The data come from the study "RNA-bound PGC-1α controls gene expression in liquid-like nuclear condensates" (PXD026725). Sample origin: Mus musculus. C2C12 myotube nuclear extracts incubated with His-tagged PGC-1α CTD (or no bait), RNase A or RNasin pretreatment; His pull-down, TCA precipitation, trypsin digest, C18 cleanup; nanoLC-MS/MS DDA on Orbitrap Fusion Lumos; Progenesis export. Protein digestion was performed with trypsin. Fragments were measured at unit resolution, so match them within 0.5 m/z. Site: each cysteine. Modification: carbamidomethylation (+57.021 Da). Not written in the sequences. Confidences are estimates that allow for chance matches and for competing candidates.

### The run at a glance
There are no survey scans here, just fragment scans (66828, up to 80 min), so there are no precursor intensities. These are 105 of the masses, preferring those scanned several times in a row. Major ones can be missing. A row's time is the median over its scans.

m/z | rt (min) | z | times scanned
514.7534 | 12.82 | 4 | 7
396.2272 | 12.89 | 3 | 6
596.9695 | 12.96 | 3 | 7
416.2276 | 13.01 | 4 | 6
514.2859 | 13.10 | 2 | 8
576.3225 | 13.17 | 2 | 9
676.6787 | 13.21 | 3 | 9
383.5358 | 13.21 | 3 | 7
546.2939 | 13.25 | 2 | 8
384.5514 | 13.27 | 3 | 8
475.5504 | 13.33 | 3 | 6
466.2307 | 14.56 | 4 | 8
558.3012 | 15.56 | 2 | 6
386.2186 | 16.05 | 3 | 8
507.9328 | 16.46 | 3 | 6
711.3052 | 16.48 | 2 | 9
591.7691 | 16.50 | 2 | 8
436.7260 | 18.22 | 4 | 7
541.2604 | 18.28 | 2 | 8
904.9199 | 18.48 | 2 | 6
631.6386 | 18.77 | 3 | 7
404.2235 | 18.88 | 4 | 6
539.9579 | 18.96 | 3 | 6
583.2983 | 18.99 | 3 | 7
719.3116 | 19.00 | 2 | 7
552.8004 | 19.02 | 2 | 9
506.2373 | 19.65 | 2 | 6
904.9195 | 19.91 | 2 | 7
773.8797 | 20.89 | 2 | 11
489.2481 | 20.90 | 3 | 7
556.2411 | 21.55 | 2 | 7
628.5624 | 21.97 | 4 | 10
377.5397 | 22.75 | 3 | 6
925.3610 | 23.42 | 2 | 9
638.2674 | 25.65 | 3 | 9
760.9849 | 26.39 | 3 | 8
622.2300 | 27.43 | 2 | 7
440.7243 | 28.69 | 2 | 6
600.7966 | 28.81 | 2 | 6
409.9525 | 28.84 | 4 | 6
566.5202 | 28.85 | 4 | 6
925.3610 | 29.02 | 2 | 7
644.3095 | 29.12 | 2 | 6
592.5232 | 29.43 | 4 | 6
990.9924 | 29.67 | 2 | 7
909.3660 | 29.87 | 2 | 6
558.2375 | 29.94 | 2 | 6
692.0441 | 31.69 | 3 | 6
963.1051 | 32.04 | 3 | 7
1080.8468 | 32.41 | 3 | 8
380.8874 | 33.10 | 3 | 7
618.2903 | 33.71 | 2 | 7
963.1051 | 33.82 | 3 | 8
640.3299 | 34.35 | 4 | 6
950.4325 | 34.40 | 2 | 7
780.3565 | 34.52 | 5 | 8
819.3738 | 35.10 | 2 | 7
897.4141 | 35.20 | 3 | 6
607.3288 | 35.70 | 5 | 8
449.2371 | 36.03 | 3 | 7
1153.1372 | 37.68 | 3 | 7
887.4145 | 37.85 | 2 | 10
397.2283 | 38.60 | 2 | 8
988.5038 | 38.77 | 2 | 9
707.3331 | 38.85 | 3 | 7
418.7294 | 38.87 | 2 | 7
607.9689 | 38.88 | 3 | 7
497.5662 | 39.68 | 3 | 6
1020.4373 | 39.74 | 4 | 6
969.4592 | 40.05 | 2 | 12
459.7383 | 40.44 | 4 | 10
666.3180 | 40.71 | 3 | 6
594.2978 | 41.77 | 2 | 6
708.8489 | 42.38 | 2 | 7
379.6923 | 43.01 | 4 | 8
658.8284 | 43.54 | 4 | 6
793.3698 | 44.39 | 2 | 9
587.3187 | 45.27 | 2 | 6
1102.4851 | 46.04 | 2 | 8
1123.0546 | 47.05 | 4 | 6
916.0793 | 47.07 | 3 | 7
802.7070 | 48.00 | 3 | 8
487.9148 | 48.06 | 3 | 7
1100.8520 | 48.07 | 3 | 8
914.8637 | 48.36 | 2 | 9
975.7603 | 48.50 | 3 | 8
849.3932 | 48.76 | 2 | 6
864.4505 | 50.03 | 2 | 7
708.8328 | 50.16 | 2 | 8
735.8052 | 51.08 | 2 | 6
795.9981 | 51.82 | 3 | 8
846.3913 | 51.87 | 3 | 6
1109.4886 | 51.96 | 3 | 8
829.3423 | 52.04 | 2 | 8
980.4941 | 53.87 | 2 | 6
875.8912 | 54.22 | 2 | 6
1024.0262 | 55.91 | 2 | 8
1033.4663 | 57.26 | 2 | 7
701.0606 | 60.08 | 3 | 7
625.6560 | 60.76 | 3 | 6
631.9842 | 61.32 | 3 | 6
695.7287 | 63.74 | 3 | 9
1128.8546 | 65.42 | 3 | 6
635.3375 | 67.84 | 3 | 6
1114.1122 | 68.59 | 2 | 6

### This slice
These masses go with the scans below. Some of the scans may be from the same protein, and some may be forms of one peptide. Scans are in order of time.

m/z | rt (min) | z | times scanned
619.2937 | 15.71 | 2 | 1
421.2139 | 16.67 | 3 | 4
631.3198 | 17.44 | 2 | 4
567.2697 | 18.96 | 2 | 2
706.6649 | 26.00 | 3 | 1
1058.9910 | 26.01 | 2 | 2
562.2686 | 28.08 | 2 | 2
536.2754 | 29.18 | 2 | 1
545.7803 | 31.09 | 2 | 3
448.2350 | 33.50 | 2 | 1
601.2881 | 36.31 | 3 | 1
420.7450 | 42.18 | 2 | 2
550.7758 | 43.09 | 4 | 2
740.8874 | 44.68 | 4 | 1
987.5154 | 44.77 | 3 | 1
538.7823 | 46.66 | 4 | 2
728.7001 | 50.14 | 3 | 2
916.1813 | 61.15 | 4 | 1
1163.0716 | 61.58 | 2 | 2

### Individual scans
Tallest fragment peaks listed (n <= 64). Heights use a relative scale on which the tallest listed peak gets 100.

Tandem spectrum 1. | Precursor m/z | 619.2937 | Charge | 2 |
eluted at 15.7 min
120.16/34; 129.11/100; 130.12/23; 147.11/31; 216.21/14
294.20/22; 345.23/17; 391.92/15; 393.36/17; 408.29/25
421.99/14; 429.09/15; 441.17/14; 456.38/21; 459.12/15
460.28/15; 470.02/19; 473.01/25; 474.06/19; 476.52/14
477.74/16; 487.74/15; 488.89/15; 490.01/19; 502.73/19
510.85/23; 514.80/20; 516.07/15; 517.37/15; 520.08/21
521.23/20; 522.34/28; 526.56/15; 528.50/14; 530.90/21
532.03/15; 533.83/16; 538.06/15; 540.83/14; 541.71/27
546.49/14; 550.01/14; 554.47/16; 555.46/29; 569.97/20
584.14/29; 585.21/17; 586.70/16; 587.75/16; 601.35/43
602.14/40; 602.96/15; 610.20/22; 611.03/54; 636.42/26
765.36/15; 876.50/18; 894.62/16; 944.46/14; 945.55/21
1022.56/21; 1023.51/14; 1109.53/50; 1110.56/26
Assignments:
- y1, 147.11
- y2, 294.20
- y3, 408.29
- y4, 522.34
- y5, 636.42
- y6, 765.36
- y8, 1022.56
- y9, 1109.53
- y9^2, 555.46
- b2, 216.21
- b3, 345.23
- b8, 944.46
- y1-18, 129.11
- precursor-18^2, 610.20
- imm(F), 120.16
- y8 iso1, 1023.51
- y9 iso1, 1110.56
Possible sequences:
#1 KSEQENNNFK | almost certain, 99%
Source protein: Microtubule-associated protein (Map4, A0A0G2JFH2)

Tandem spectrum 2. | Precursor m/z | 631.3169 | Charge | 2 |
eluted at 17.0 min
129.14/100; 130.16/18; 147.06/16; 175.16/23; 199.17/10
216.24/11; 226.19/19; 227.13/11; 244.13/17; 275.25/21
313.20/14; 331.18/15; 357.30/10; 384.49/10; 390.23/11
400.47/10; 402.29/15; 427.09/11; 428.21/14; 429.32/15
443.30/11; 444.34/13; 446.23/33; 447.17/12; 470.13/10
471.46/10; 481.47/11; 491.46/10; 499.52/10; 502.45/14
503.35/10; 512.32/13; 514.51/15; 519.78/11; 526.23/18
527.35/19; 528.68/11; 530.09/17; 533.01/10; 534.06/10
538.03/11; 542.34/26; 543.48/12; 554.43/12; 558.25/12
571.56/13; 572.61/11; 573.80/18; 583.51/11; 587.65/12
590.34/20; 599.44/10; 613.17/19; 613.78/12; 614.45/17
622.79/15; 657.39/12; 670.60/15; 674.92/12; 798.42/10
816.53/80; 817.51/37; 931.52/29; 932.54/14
Assignments:
- y1, 147.06
- y2, 275.25
- y3, 390.23
- y4, 503.35
- y5, 590.34
- y7, 816.53
- y8, 931.52
- y10^2, 573.80
- b3, 331.18
- b4, 446.23
- y1-18, 129.14
- y7-18, 798.42
- b3-18, 313.20
- b4-18, 428.21
- b5-17, 526.23
- a2, 175.16
- b4 iso1, 447.17
- y7 iso1, 817.51
- y8 iso1, 932.54
Possible sequences:
#1 DSKDPESLDKK | almost certain, 99%
Source protein: Microtubule-associated protein (Map4, A0A0G2JFH2)

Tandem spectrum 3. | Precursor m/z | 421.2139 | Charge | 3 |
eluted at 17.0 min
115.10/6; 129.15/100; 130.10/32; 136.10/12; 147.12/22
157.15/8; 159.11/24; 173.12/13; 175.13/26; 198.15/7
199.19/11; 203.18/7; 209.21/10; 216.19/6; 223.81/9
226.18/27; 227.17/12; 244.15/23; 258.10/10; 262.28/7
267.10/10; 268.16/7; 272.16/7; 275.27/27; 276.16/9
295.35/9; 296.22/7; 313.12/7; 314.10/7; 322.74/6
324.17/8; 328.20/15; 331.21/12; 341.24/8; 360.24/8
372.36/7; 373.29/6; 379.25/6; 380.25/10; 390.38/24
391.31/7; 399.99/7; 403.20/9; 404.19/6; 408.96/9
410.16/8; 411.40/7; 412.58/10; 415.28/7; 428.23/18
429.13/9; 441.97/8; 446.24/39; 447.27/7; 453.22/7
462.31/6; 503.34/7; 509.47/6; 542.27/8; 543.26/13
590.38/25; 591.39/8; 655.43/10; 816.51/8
The same neutral mass as scan 2, at another charge and at about the same time. Shared peaks include that scan's b3, b4, y1, y2, y3, y4, y5 and y7.
Assignments:
- y1, 147.12
- y2, 275.27
- y3, 390.38
- y4, 503.34
- y5, 590.38
- y6^2, 360.24
- y7, 816.51
- y7^2, 408.96
- b2, 203.18
- b3, 331.21
- b4, 446.24
- b4^2, 223.81
- b5, 543.26
- b5^2, 272.16
- b7^2, 380.25
- y1-18, 129.15
- a2, 175.13
- y3 iso1, 391.31
- b4 iso1, 447.27
- y5 iso1, 591.39
Possible sequences:
#1 DSKDPESLDKK | almost certain, 98%
Source protein: Microtubule-associated protein (Map4, A0A0G2JFH2)

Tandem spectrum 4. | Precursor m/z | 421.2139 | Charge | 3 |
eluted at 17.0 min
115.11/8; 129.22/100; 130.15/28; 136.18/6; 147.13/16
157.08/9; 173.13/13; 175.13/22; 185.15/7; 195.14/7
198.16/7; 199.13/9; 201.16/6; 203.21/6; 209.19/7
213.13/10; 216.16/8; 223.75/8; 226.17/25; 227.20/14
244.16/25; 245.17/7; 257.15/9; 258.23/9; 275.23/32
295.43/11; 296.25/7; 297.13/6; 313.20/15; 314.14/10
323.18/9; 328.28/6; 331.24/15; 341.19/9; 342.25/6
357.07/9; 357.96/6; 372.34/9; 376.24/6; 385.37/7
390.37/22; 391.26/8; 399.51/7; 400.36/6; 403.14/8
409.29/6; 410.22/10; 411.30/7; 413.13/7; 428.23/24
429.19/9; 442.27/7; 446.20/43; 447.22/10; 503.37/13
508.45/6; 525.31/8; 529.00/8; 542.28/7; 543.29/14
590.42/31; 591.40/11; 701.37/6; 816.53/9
Same precursor as scan 3 and at about the same time. Shared peaks include scan 3's b4^2, b5, y1, y2, y3, y4, y5 and y7.
Assignments:
- y1, 147.13
- y2, 275.23
- y3, 390.37
- y4, 503.37
- y5, 590.42
- y7, 816.53
- b2, 203.21
- b3, 331.24
- b4, 446.20
- b4^2, 223.75
- b5, 543.29
- y1-18, 129.22
- b2-18, 185.15
- b3-18, 313.20
- b5-18, 525.31
- a2, 175.13
- y3 iso1, 391.26
- b4 iso1, 447.22
- y5 iso1, 591.40
Possible sequences:
#1 DSKDPESLDKK | almost certain, 99%
Source protein: Microtubule-associated protein (Map4, A0A0G2JFH2)

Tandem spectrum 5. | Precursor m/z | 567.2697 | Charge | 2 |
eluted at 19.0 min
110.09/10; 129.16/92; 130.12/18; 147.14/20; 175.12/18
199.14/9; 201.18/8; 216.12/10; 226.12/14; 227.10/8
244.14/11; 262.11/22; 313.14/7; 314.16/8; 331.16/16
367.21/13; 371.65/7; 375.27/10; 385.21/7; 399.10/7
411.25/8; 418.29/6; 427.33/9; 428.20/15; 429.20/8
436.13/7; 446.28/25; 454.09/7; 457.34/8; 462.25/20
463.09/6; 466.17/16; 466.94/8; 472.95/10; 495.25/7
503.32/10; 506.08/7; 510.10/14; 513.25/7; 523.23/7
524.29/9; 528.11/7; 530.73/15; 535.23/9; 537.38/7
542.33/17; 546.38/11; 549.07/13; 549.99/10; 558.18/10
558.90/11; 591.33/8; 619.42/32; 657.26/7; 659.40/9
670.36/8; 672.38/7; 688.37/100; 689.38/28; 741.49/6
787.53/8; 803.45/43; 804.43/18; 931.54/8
Against scan 2, the neutral mass is about 128.09 Da lighter. The peaks in common include that scan's b3, b4 and y1. Moved by the same mass: scan 2's y3 to 262.11 (y2 here), y4 to 375.27 (y3 here), y5 to 462.25 (y4 here), y7 to 688.37 (y6 here), y8 to 803.45 (y7 here).
Assignments:
- y1, 147.14
- y2, 262.11
- y3, 375.27
- y4, 462.25
- y5, 591.33
- y6, 688.37
- y7, 803.45
- y8, 931.54
- y8^2, 466.17
- b3, 331.16
- b4, 446.28
- b6, 672.38
- y1-18, 129.16
- y2-18, 244.14
- y6-18, 670.36
- b3-18, 313.14
- b3-17, 314.16
- b4-18, 428.20
- a2, 175.12
- a4, 418.29
- precursor-18^2, 558.18
- y4 iso1, 463.09
- y6 iso1, 689.38
- y7 iso1, 804.43
Possible sequences:
#1 DSKDPESLDK | almost certain, 99%
Source protein: Microtubule-associated protein (Map4, A0A0G2JFH2)

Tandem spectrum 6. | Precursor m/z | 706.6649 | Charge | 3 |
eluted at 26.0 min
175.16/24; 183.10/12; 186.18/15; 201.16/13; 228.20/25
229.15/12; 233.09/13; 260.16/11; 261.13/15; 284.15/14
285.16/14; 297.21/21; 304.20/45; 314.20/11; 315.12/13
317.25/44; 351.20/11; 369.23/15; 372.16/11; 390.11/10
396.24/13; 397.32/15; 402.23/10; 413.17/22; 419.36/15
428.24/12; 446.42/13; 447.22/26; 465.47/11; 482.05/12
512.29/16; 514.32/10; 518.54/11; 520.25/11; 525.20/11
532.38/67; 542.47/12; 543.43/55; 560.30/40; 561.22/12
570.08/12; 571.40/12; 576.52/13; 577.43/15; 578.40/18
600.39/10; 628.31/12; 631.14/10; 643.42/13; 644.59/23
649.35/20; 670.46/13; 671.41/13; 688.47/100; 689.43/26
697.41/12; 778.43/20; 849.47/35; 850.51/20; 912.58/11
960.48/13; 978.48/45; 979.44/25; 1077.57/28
Assignments:
- y1, 175.16
- y2, 304.20
- y3, 419.36
- y4, 520.25
- y5, 649.35
- y6, 778.43
- y7, 849.47
- y8, 978.48
- y9, 1077.57
- b2, 228.20
- b3, 285.16
- b9, 912.58
- b13^2, 670.46
- y3-17, 402.23
- y8-18, 960.48
- b4-17, 396.24
- a6, 571.40
- y7 iso1, 850.51
- y8 iso1, 979.44
Possible sequences:
#1 VQGQVSQQGQVEAEETDER as its M+1 isotope | almost certain, 99%
Source protein: Leukocyte receptor cluster member 1 homolog (Leng1, Q9DB98)

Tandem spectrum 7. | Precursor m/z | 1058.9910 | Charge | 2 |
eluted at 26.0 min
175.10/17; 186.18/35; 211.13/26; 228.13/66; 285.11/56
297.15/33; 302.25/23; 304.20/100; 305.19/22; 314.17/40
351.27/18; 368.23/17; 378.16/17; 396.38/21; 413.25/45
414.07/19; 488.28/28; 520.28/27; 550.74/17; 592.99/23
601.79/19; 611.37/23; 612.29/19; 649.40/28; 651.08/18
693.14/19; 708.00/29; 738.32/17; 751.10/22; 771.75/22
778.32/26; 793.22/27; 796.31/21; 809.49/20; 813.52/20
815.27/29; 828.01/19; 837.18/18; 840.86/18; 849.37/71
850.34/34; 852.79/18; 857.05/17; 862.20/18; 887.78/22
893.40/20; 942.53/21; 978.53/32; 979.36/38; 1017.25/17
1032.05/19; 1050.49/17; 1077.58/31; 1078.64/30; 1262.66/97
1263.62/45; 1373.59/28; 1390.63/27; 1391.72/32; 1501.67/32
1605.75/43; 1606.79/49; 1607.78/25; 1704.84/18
Assignments:
- y1, 175.10
- y2, 304.20
- y4, 520.28
- y5, 649.40
- y6, 778.32
- y7, 849.37
- y8, 978.53
- y9, 1077.58
- y11, 1262.66
- y12, 1390.63
- y14, 1605.75
- y15, 1704.84
- b2, 228.13
- b3, 285.11
- b4, 413.25
- y12-17, 1373.59
- y13-17, 1501.67
- b2-17, 211.13
- y7 iso1, 850.34
- y11 iso1, 1263.62
- y14 iso1, 1606.79
Possible sequences:
#1 VQGQVSQQGQVEAEETDER | almost certain, 99%
Source protein: Leukocyte receptor cluster member 1 homolog (Leng1, Q9DB98)

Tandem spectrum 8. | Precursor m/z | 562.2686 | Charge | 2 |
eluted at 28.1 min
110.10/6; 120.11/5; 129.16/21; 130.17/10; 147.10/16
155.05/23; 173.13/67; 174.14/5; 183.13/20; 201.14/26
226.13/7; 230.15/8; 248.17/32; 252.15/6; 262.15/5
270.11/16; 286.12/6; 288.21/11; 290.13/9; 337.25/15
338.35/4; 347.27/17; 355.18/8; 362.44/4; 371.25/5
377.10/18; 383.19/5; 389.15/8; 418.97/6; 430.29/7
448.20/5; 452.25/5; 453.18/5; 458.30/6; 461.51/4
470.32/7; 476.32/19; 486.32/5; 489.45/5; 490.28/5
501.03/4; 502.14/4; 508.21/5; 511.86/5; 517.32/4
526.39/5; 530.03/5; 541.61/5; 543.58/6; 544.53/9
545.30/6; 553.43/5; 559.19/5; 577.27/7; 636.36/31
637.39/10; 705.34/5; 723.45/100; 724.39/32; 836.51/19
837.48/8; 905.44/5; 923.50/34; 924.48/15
Assignments:
- y1, 147.10
- y2, 248.17
- y3, 347.27
- y4, 476.32
- y5, 636.36
- y6, 723.45
- y7, 836.51
- y8, 923.50
- b2, 201.14
- b3, 288.21
- y1-18, 129.16
- y2-18, 230.15
- y4-18, 458.30
- y6-18, 705.34
- y8-18, 905.44
- b2-18, 183.13
- b3-18, 270.11
- b4-18, 383.19
- b5-18, 470.32
- a2, 173.13
- precursor-18^2, 553.43
- y5 iso1, 637.39
- y6 iso1, 724.39
- y7 iso1, 837.48
- y8 iso1, 924.48
Possible sequences:
#1 EASLSCEVTK | almost certain, 99%
Source protein: Microtubule-associated protein (Map4, A0A0G2JFH2)

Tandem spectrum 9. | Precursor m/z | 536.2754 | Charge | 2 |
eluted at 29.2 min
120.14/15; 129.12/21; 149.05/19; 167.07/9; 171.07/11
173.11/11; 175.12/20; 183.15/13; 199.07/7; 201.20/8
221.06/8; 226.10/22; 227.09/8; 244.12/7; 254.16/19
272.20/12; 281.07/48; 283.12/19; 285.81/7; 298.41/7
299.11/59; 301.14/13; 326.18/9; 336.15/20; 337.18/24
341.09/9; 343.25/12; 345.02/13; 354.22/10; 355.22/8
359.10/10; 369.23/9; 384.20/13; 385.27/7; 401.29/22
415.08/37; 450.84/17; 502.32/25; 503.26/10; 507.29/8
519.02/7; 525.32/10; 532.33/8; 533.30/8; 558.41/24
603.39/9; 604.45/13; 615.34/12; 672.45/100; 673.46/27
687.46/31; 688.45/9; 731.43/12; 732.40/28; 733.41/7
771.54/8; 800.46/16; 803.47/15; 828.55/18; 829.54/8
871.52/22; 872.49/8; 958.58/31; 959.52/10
Assignments:
- y1, 175.12
- y3, 401.29
- y4, 502.32
- y5, 615.34
- y6, 672.45
- y7, 771.54
- y8, 828.55
- y8^2, 415.08
- b2, 244.12
- b3, 301.14
- y3-17, 384.20
- b2-18, 226.10
- b3-18, 283.12
- y4 iso1, 503.26
- y6 iso1, 673.46
- y8 iso1, 829.54
Possible sequences:
#1 ENGVGITPER | almost certain, 99%
Source protein: Microtubule-associated protein (Map4, A0A0G2JFH2)

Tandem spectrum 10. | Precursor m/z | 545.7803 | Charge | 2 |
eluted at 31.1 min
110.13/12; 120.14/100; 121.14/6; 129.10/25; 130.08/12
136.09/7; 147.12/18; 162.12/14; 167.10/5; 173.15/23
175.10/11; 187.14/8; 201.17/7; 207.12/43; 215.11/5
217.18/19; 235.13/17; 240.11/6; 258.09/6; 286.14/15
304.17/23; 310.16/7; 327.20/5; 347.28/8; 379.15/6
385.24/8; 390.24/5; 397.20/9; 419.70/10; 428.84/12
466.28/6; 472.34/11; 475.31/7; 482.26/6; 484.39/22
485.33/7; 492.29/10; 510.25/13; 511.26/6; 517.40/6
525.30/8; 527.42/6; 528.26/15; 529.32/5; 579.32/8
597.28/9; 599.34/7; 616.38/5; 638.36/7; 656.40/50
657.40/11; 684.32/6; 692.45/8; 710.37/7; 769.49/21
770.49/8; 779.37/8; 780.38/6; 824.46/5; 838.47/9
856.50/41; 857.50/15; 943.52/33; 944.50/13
Assignments:
- y1, 147.12
- y3, 347.28
- y4, 484.39
- y5, 599.34
- y6, 656.40
- y7, 769.49
- y7^2, 385.24
- y8, 856.50
- y8^2, 428.84
- y9, 943.52
- y9^2, 472.34
- b2, 235.13
- b5, 492.29
- b9, 944.50
- y1-18, 129.10
- y4-18, 466.28
- y6-18, 638.36
- y8-18, 838.47
- b2-18, 217.18
- b3-18, 304.17
- a2, 207.12
- a6, 579.32
- imm(H), 110.13
- y4 iso1, 485.33
- y6 iso1, 657.40
- y7 iso1, 770.49
- y8 iso1, 857.50
Possible sequences:
#1 FSSLGDHSLK | almost certain, 99%
Source protein: Microtubule-associated protein (Map4, A0A0G2JFH2)

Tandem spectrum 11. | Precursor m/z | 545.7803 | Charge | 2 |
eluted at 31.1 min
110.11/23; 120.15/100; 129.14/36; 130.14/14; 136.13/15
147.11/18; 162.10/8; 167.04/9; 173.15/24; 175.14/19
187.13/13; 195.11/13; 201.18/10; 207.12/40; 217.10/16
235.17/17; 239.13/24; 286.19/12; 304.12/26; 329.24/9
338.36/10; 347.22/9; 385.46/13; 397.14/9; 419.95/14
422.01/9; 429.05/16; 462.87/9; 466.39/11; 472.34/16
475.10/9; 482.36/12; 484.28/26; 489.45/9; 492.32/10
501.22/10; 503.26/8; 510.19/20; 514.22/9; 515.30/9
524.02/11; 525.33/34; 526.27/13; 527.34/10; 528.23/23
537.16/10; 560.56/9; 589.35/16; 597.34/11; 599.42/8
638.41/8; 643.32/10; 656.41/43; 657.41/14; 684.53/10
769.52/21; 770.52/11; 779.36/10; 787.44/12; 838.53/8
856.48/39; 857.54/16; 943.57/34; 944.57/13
Same precursor as scan 10 and at about the same time. The peaks in common include that scan's y4, y5, y6, y7, y7^2, y8, y9 and y9^2.
Assignments:
- y1, 147.11
- y3, 347.22
- y4, 484.28
- y5, 599.42
- y6, 656.41
- y7, 769.52
- y7^2, 385.46
- y8, 856.48
- y9, 943.57
- y9^2, 472.34
- b2, 235.17
- b5, 492.32
- y1-18, 129.14
- y6-18, 638.41
- y8-18, 838.53
- b2-18, 217.10
- b3-18, 304.12
- b6-18, 589.35
- a2, 207.12
- imm(H), 110.11
- y6 iso1, 657.41
- y7 iso1, 770.52
- y8 iso1, 857.54
Possible sequences:
#1 FSSLGDHSLK | almost certain, 99%
Source protein: Microtubule-associated protein (Map4, A0A0G2JFH2)

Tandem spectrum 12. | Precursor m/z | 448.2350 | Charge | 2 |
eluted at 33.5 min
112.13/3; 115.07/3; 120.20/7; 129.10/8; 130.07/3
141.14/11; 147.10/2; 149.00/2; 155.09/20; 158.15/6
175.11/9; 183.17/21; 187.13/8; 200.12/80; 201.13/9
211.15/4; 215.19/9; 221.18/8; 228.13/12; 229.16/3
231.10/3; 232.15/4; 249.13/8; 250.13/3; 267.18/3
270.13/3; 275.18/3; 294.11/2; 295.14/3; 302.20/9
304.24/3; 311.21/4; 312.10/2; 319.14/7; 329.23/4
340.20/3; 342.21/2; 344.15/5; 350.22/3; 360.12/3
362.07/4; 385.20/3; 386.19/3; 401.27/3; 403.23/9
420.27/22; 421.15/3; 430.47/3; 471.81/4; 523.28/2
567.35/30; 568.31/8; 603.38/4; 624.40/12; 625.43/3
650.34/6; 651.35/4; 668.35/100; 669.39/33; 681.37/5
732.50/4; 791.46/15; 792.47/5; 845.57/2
Assignments:
- y1, 175.11
- y2, 232.15
- y3, 319.14
- y4, 420.27
- y5, 567.35
- y6, 668.35
- b2, 228.13
- b3, 329.23
- y1-17, 158.15
- y2-17, 215.19
- y3-17, 302.20
- y4-17, 403.23
- y6-18, 650.34
- b2-17, 211.15
- b3-18, 311.21
- a2, 200.12
- imm(F), 120.20
- y4 iso1, 421.15
- y5 iso1, 568.31
- y6 iso1, 669.39
Possible sequences:
#1 NITFTSGR | almost certain, 99%
Source protein: Microtubule-associated protein (Map4, A0A0G2JFH2)

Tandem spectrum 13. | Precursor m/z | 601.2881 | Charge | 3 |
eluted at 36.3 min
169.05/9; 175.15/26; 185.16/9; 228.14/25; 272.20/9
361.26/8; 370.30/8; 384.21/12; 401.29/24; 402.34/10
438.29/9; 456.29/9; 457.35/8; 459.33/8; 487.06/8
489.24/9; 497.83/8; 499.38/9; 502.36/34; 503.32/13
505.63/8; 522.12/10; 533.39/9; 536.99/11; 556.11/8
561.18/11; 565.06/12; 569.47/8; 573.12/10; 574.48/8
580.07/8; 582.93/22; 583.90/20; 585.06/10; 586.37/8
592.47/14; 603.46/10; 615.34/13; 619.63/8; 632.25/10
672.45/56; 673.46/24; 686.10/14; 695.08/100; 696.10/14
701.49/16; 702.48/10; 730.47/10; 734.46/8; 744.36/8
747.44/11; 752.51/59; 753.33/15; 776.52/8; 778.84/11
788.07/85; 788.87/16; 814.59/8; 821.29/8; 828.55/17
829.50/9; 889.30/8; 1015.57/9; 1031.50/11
Compared with scan 9, this peptide measures about 730.31 Da heavier. The peaks in common include scan 9's y1, y3, y4, y6 and y8. Moved by the same mass: scan 9's b3 to 1031.50 (b10 here).
Assignments:
- y1, 175.15
- y3, 401.29
- y4, 502.36
- y6, 672.45
- y8, 828.55
- y10^2, 536.99
- y12^2, 695.08
- y13^2, 752.51
- y14^2, 788.07
- b3, 228.14
- b7, 730.47
- b10, 1031.50
- b14^2, 701.49
- b16^2, 814.59
- y3-17, 384.21
- y4 iso1, 503.32
- y6 iso1, 673.46
- y8 iso1, 829.50
Possible sequences:
#1 GGLADCREN(+0.98)GVGITPER | highly likely, 95%
Source protein: Microtubule-associated protein (Map4, A0A0G2JFH2)

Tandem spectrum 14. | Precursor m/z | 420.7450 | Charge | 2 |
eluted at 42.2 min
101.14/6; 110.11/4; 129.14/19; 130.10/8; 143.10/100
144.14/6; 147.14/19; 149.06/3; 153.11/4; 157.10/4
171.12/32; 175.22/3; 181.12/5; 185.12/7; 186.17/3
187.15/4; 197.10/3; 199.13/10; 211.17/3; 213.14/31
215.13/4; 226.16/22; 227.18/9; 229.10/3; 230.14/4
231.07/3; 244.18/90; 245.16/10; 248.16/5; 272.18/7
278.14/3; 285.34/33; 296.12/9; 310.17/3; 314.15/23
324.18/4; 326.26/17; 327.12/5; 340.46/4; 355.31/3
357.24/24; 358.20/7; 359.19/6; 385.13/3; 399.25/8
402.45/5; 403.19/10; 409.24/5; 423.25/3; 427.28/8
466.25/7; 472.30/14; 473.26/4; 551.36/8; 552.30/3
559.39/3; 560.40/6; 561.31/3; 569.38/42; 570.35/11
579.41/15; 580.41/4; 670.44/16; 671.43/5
Assignments:
- y1, 147.14
- y3, 357.24
- y4, 472.30
- y5, 569.38
- y5^2, 285.34
- y6, 670.44
- b2, 171.12
- b3, 272.18
- y1-18, 129.14
- y2-18, 226.16
- y5-18, 551.36
- b2-18, 153.11
- b5-18, 466.25
- b6-18, 579.41
- a2, 143.10
- y2 or a3, 244.18
- y3 iso1, 358.20
- y4 iso1, 473.26
- y5 iso1, 570.35
- b6-18 iso1, 580.41
- y6 iso1, 671.43
Possible sequences:
#1 GLTPDLPK | almost certain, 99%
Source protein: Microtubule-associated protein (Map4, A0A0G2JFH2)

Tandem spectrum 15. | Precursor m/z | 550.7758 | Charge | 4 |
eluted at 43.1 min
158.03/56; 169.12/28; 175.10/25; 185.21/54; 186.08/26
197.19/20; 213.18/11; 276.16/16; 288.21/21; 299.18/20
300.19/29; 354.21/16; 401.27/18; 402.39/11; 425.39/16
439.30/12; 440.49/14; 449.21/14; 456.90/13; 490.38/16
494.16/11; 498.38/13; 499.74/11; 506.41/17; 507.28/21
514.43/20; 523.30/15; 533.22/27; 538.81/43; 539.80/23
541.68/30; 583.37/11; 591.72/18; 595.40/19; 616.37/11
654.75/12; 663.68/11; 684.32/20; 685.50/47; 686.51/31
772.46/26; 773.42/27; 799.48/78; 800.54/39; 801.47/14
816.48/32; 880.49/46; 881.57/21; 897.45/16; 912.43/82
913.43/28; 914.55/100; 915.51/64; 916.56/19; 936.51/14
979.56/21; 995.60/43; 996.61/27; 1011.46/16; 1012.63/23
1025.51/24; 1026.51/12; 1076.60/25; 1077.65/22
Assignments:
- y2, 276.16
- y4, 533.22
- y7, 880.49
- y8, 979.56
- y8^2, 490.38
- y9, 1076.60
- y9^2, 538.81
- y10^2, 595.40
- y18^3, 663.68
- b2, 213.18
- b10, 1011.46
- b10^2, 506.41
- b19^3, 685.50
- a2, 185.21
- a3, 300.19
- y7 iso1, 881.57
Possible sequences:
#1 VLDTHADSGDLPVSLM(+15.99)KEEK | almost certain, 99%
Source protein: Microtubule-associated protein (Map4, A0A0G2JFH2)

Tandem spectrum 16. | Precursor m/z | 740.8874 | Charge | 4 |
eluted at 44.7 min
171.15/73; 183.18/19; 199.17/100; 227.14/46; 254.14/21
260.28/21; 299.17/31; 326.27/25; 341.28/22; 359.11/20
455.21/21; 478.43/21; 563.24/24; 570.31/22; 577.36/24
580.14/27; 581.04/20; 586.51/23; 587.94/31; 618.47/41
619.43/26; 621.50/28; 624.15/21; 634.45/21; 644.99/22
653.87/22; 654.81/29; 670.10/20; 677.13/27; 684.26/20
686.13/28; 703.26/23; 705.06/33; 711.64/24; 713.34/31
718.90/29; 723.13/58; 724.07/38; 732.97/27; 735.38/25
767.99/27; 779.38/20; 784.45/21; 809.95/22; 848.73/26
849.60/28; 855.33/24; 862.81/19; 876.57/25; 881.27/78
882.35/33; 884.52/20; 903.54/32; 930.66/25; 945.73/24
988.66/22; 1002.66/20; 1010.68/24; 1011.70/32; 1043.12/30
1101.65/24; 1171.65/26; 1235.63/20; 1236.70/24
Assignments:
- y2, 260.28
- y5, 577.36
- y6, 634.45
- y7, 735.38
- y9, 1010.68
- y11, 1235.63
- y11^2, 618.47
- y12^2, 653.87
- y14^2, 767.99
- y16^2, 881.27
- y16^3, 587.94
- y17^2, 930.66
- y19^2, 1043.12
- b2, 199.17
- b8, 876.57
- b10, 1101.65
- b13-18^2, 705.06
- a2, 171.15
Possible sequences:
#1 VVVTAYKDPQVPEVEAPQKM(+15.99)TGTSELK | almost certain, 99%
Source protein: Microtubule-associated protein (Map4, A0A0G2JFH2)

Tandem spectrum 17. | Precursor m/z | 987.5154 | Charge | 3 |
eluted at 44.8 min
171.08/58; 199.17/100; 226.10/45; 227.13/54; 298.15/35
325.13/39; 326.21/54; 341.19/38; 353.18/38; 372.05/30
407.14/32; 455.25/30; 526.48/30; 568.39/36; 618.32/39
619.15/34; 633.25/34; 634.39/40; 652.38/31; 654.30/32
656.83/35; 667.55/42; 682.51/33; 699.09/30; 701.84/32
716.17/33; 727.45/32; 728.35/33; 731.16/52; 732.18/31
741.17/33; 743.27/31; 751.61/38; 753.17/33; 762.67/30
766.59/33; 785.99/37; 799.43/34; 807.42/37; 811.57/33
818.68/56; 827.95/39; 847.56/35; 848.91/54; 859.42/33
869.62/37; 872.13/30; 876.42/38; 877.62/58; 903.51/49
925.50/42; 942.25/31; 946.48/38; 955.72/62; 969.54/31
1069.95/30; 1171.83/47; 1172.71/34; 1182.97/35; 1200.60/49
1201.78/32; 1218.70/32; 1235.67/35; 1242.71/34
Same neutral mass as scan 16, at another charge and at about the same time. Recurring here: that scan's b2, b8, y6 and y11.
Assignments:
- y6, 634.39
- y11, 1235.67
- b2, 199.17
- b3, 298.15
- b6, 633.25
- b8, 876.42
- b11, 1200.60
- b15^2, 827.95
- a2, 171.08
- b11 iso1, 1201.78
Possible sequences:
#1 VVVTAYKDPQVPEVEAPQKM(+15.99)TGTSELK | highly likely, 90%
Source protein: Microtubule-associated protein (Map4, A0A0G2JFH2)

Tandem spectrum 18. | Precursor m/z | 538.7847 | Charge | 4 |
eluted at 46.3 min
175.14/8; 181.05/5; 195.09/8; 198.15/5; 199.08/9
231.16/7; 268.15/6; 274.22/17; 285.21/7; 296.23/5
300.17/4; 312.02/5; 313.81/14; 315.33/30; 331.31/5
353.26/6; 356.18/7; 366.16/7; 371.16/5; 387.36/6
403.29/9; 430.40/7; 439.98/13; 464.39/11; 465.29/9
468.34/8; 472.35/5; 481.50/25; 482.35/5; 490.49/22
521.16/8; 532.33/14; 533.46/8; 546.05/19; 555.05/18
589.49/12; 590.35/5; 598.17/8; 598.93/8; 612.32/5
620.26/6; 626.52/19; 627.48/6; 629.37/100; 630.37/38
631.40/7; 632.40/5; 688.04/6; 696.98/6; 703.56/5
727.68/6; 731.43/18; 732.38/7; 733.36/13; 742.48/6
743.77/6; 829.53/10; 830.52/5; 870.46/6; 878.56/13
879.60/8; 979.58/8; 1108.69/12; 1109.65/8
Assignments:
- y1, 175.14
- y2, 274.22
- y3, 403.29
- y4, 532.33
- y5, 629.37
- y5^2, 315.33
- y6, 742.48
- y7, 829.53
- b2, 195.09
- b4, 464.39
- b7, 731.43
- b8, 878.56
- b8^2, 439.98
- b9^2, 490.49
- b10, 1108.69
- b10^2, 555.05
- y5-17, 612.32
- b9-18^2, 481.50
- b10-18^2, 546.05
- b11-18^2, 589.49
- b9 or y17^2, 979.58
- y5 iso1, 630.37
- b7 iso1, 732.38
- y7 iso1, 830.52
- b8 iso1, 879.60
- b10 iso1, 1109.65
Possible sequences:
#1 GHLRPAVFTESQSLPEEVR | almost certain, 99%
Source protein: Microtubule-associated protein (Map4, A0A0G2JFH2)

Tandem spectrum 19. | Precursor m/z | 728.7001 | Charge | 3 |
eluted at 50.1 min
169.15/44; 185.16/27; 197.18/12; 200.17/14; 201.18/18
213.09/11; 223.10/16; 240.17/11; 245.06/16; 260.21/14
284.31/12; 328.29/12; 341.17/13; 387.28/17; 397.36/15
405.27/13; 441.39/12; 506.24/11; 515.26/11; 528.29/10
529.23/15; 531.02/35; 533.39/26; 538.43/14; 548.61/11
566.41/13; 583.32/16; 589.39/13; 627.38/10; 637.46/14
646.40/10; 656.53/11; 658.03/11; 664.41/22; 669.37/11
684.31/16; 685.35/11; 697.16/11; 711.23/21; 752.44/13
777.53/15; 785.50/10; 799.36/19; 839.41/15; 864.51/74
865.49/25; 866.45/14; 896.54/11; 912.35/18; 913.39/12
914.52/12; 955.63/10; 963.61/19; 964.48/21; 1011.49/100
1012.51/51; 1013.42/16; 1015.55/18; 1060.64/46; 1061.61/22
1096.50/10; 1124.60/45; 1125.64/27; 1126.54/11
Compared with scan 15, the neutral mass is about 16.00 Da lighter. Recurring here: scan 15's b10, b10^2 and y4. Moved by the same mass, divided by the ion's charge: scan 15's y7 to 864.51, y8 to 963.61, y9 to 1060.64, y9^2 to 531.02.
Assignments:
- y3, 405.27
- y4, 533.39
- y5, 664.41
- y6, 777.53
- y7, 864.51
- y8, 963.61
- y9, 1060.64
- y9^2, 531.02
- b3, 328.29
- b5, 566.41
- b6, 637.46
- b7, 752.44
- b8, 839.41
- b9, 896.54
- b10, 1011.49
- b10^2, 506.24
- b11, 1124.60
- y3-18, 387.28
- y5-18, 646.40
- a2, 185.16
- y7 iso1, 865.49
- b10 iso1, 1012.51
- y9 iso1, 1061.61
- b11 iso1, 1125.64
Possible sequences:
#1 VLDTHADSGDLPVSLMKEEK | almost certain, 99%
Source protein: Microtubule-associated protein (Map4, A0A0G2JFH2)

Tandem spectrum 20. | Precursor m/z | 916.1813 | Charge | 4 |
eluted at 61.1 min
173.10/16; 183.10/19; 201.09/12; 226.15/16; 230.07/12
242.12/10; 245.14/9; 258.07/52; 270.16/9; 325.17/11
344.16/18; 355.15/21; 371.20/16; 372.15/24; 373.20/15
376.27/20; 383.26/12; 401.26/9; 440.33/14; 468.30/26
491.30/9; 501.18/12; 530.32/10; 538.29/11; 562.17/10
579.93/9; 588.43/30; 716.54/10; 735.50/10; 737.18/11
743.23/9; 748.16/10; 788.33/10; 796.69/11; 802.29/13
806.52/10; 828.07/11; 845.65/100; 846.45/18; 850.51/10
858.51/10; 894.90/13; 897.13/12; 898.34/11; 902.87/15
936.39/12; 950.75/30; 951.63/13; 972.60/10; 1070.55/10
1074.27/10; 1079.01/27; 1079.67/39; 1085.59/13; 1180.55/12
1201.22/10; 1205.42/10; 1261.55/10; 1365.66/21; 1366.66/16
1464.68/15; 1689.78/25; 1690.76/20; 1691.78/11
Assignments:
- y3, 376.27
- y4, 491.30
- y5, 588.43
- y6, 735.50
- y8, 936.39
- y10, 1180.55
- y12, 1365.66
- y13, 1464.68
- y15, 1689.78
- y15^2, 845.65
- y17^2, 950.75
- y19^2, 1079.01
- y21^2, 1201.22
- b2, 201.09
- b4, 401.26
- b5, 530.32
- b11, 972.60
- b13, 1261.55
- y2-17, 245.14
- b2-18, 183.10
- b3-18, 270.16
- b4-18, 383.26
- a2, 173.10
- y12 iso1, 1366.66
- y15 iso1, 1690.76
Possible sequences:
#1 SISLEAVGSAGCEMLPCPIPQVGKEDNSFPDNSR | almost certain, 99%
Source protein: Microtubule-associated protein (Map4, A0A0G2JFH2)

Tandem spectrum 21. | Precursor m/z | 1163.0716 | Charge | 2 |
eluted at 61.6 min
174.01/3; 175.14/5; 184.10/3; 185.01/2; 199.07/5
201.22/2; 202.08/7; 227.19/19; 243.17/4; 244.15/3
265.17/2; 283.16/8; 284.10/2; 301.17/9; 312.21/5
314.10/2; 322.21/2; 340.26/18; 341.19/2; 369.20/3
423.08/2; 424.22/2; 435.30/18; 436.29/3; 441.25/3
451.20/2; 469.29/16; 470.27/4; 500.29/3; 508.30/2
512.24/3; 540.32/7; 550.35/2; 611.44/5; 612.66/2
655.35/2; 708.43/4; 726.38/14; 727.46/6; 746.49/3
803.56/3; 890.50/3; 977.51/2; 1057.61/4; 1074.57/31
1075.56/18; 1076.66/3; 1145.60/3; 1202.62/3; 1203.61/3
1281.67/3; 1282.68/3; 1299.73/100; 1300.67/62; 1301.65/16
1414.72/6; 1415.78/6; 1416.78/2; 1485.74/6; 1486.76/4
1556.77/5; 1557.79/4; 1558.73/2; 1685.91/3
Assignments:
- y1, 175.14
- y2, 322.21
- y3, 435.30
- y4, 550.35
- y6, 746.49
- y7, 803.56
- y8, 890.50
- y9, 977.51
- y10, 1074.57
- y11, 1145.60
- y12, 1202.62
- y13, 1299.73
- y14, 1414.72
- y15, 1485.74
- y16, 1556.77
- y17, 1685.91
- b2, 202.08
- b3, 301.17
- y10-17, 1057.61
- y13-18, 1281.67
- y13-17, 1282.68
- b2-18, 184.10
- b3-18, 283.16
- a2, 174.01
- y3 iso1, 436.29
- y10 iso1, 1075.56
- y12 iso1, 1203.61
- y13 iso1, 1300.67
- y14 iso1, 1415.78
- y15 iso1, 1486.76
- y16 iso1, 1557.79
Possible sequences:
#1 NSVPELEAADPGAPSSGPVDLFR | almost certain, 99%
Source protein: Leukocyte receptor cluster member 1 homolog (Leng1, Q9DB98)

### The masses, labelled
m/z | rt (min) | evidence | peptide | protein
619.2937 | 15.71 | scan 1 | KSEQENNNFK | Map4
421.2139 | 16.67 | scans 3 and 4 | DSKDPESLDKK | Map4
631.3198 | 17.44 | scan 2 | DSKDPESLDKK | Map4
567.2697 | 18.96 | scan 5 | DSKDPESLDK | Map4
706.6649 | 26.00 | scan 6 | VQGQVSQQGQVEAEETDER as its M+1 isotope | Leng1
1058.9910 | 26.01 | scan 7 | VQGQVSQQGQVEAEETDER | Leng1
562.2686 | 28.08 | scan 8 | EASLSCEVTK | Map4
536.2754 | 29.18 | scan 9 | ENGVGITPER | Map4
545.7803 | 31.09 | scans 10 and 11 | FSSLGDHSLK | Map4
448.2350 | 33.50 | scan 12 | NITFTSGR | Map4
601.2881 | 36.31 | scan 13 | GGLADCREN(+0.98)GVGITPER | Map4
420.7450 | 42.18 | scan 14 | GLTPDLPK | Map4
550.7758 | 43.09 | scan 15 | VLDTHADSGDLPVSLM(+15.99)KEEK | Map4
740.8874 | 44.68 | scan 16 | VVVTAYKDPQVPEVEAPQKM(+15.99)TGTSELK | Map4
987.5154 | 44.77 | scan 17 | VVVTAYKDPQVPEVEAPQKM(+15.99)TGTSELK | Map4
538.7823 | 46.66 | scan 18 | GHLRPAVFTESQSLPEEVR | Map4
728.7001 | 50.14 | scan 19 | VLDTHADSGDLPVSLMKEEK | Map4
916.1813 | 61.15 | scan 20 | SISLEAVGSAGCEMLPCPIPQVGKEDNSFPDNSR | Map4
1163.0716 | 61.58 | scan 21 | NSVPELEAADPGAPSSGPVDLFR | Leng1

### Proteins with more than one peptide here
- Scans 1, 2, 3, 4, 5, 8, 9, 10, 11, 12, 13, 14, 15, 16, 17, 18, 19 and 20: 13 peptides of Microtubule-associated protein (Map4, A0A0G2JFH2). These scans cover residues 732-739, 748-791, 835-844, 847-863, 890-928, 960-970, 987-996, 1022-1048 and 1076-1083 of its 1441 residues.
- Scans 6, 7 and 21: 2 peptides of Leukocyte receptor cluster member 1 homolog (Leng1, Q9DB98). These scans cover residues 58-80 and 218-236 of its 261 residues.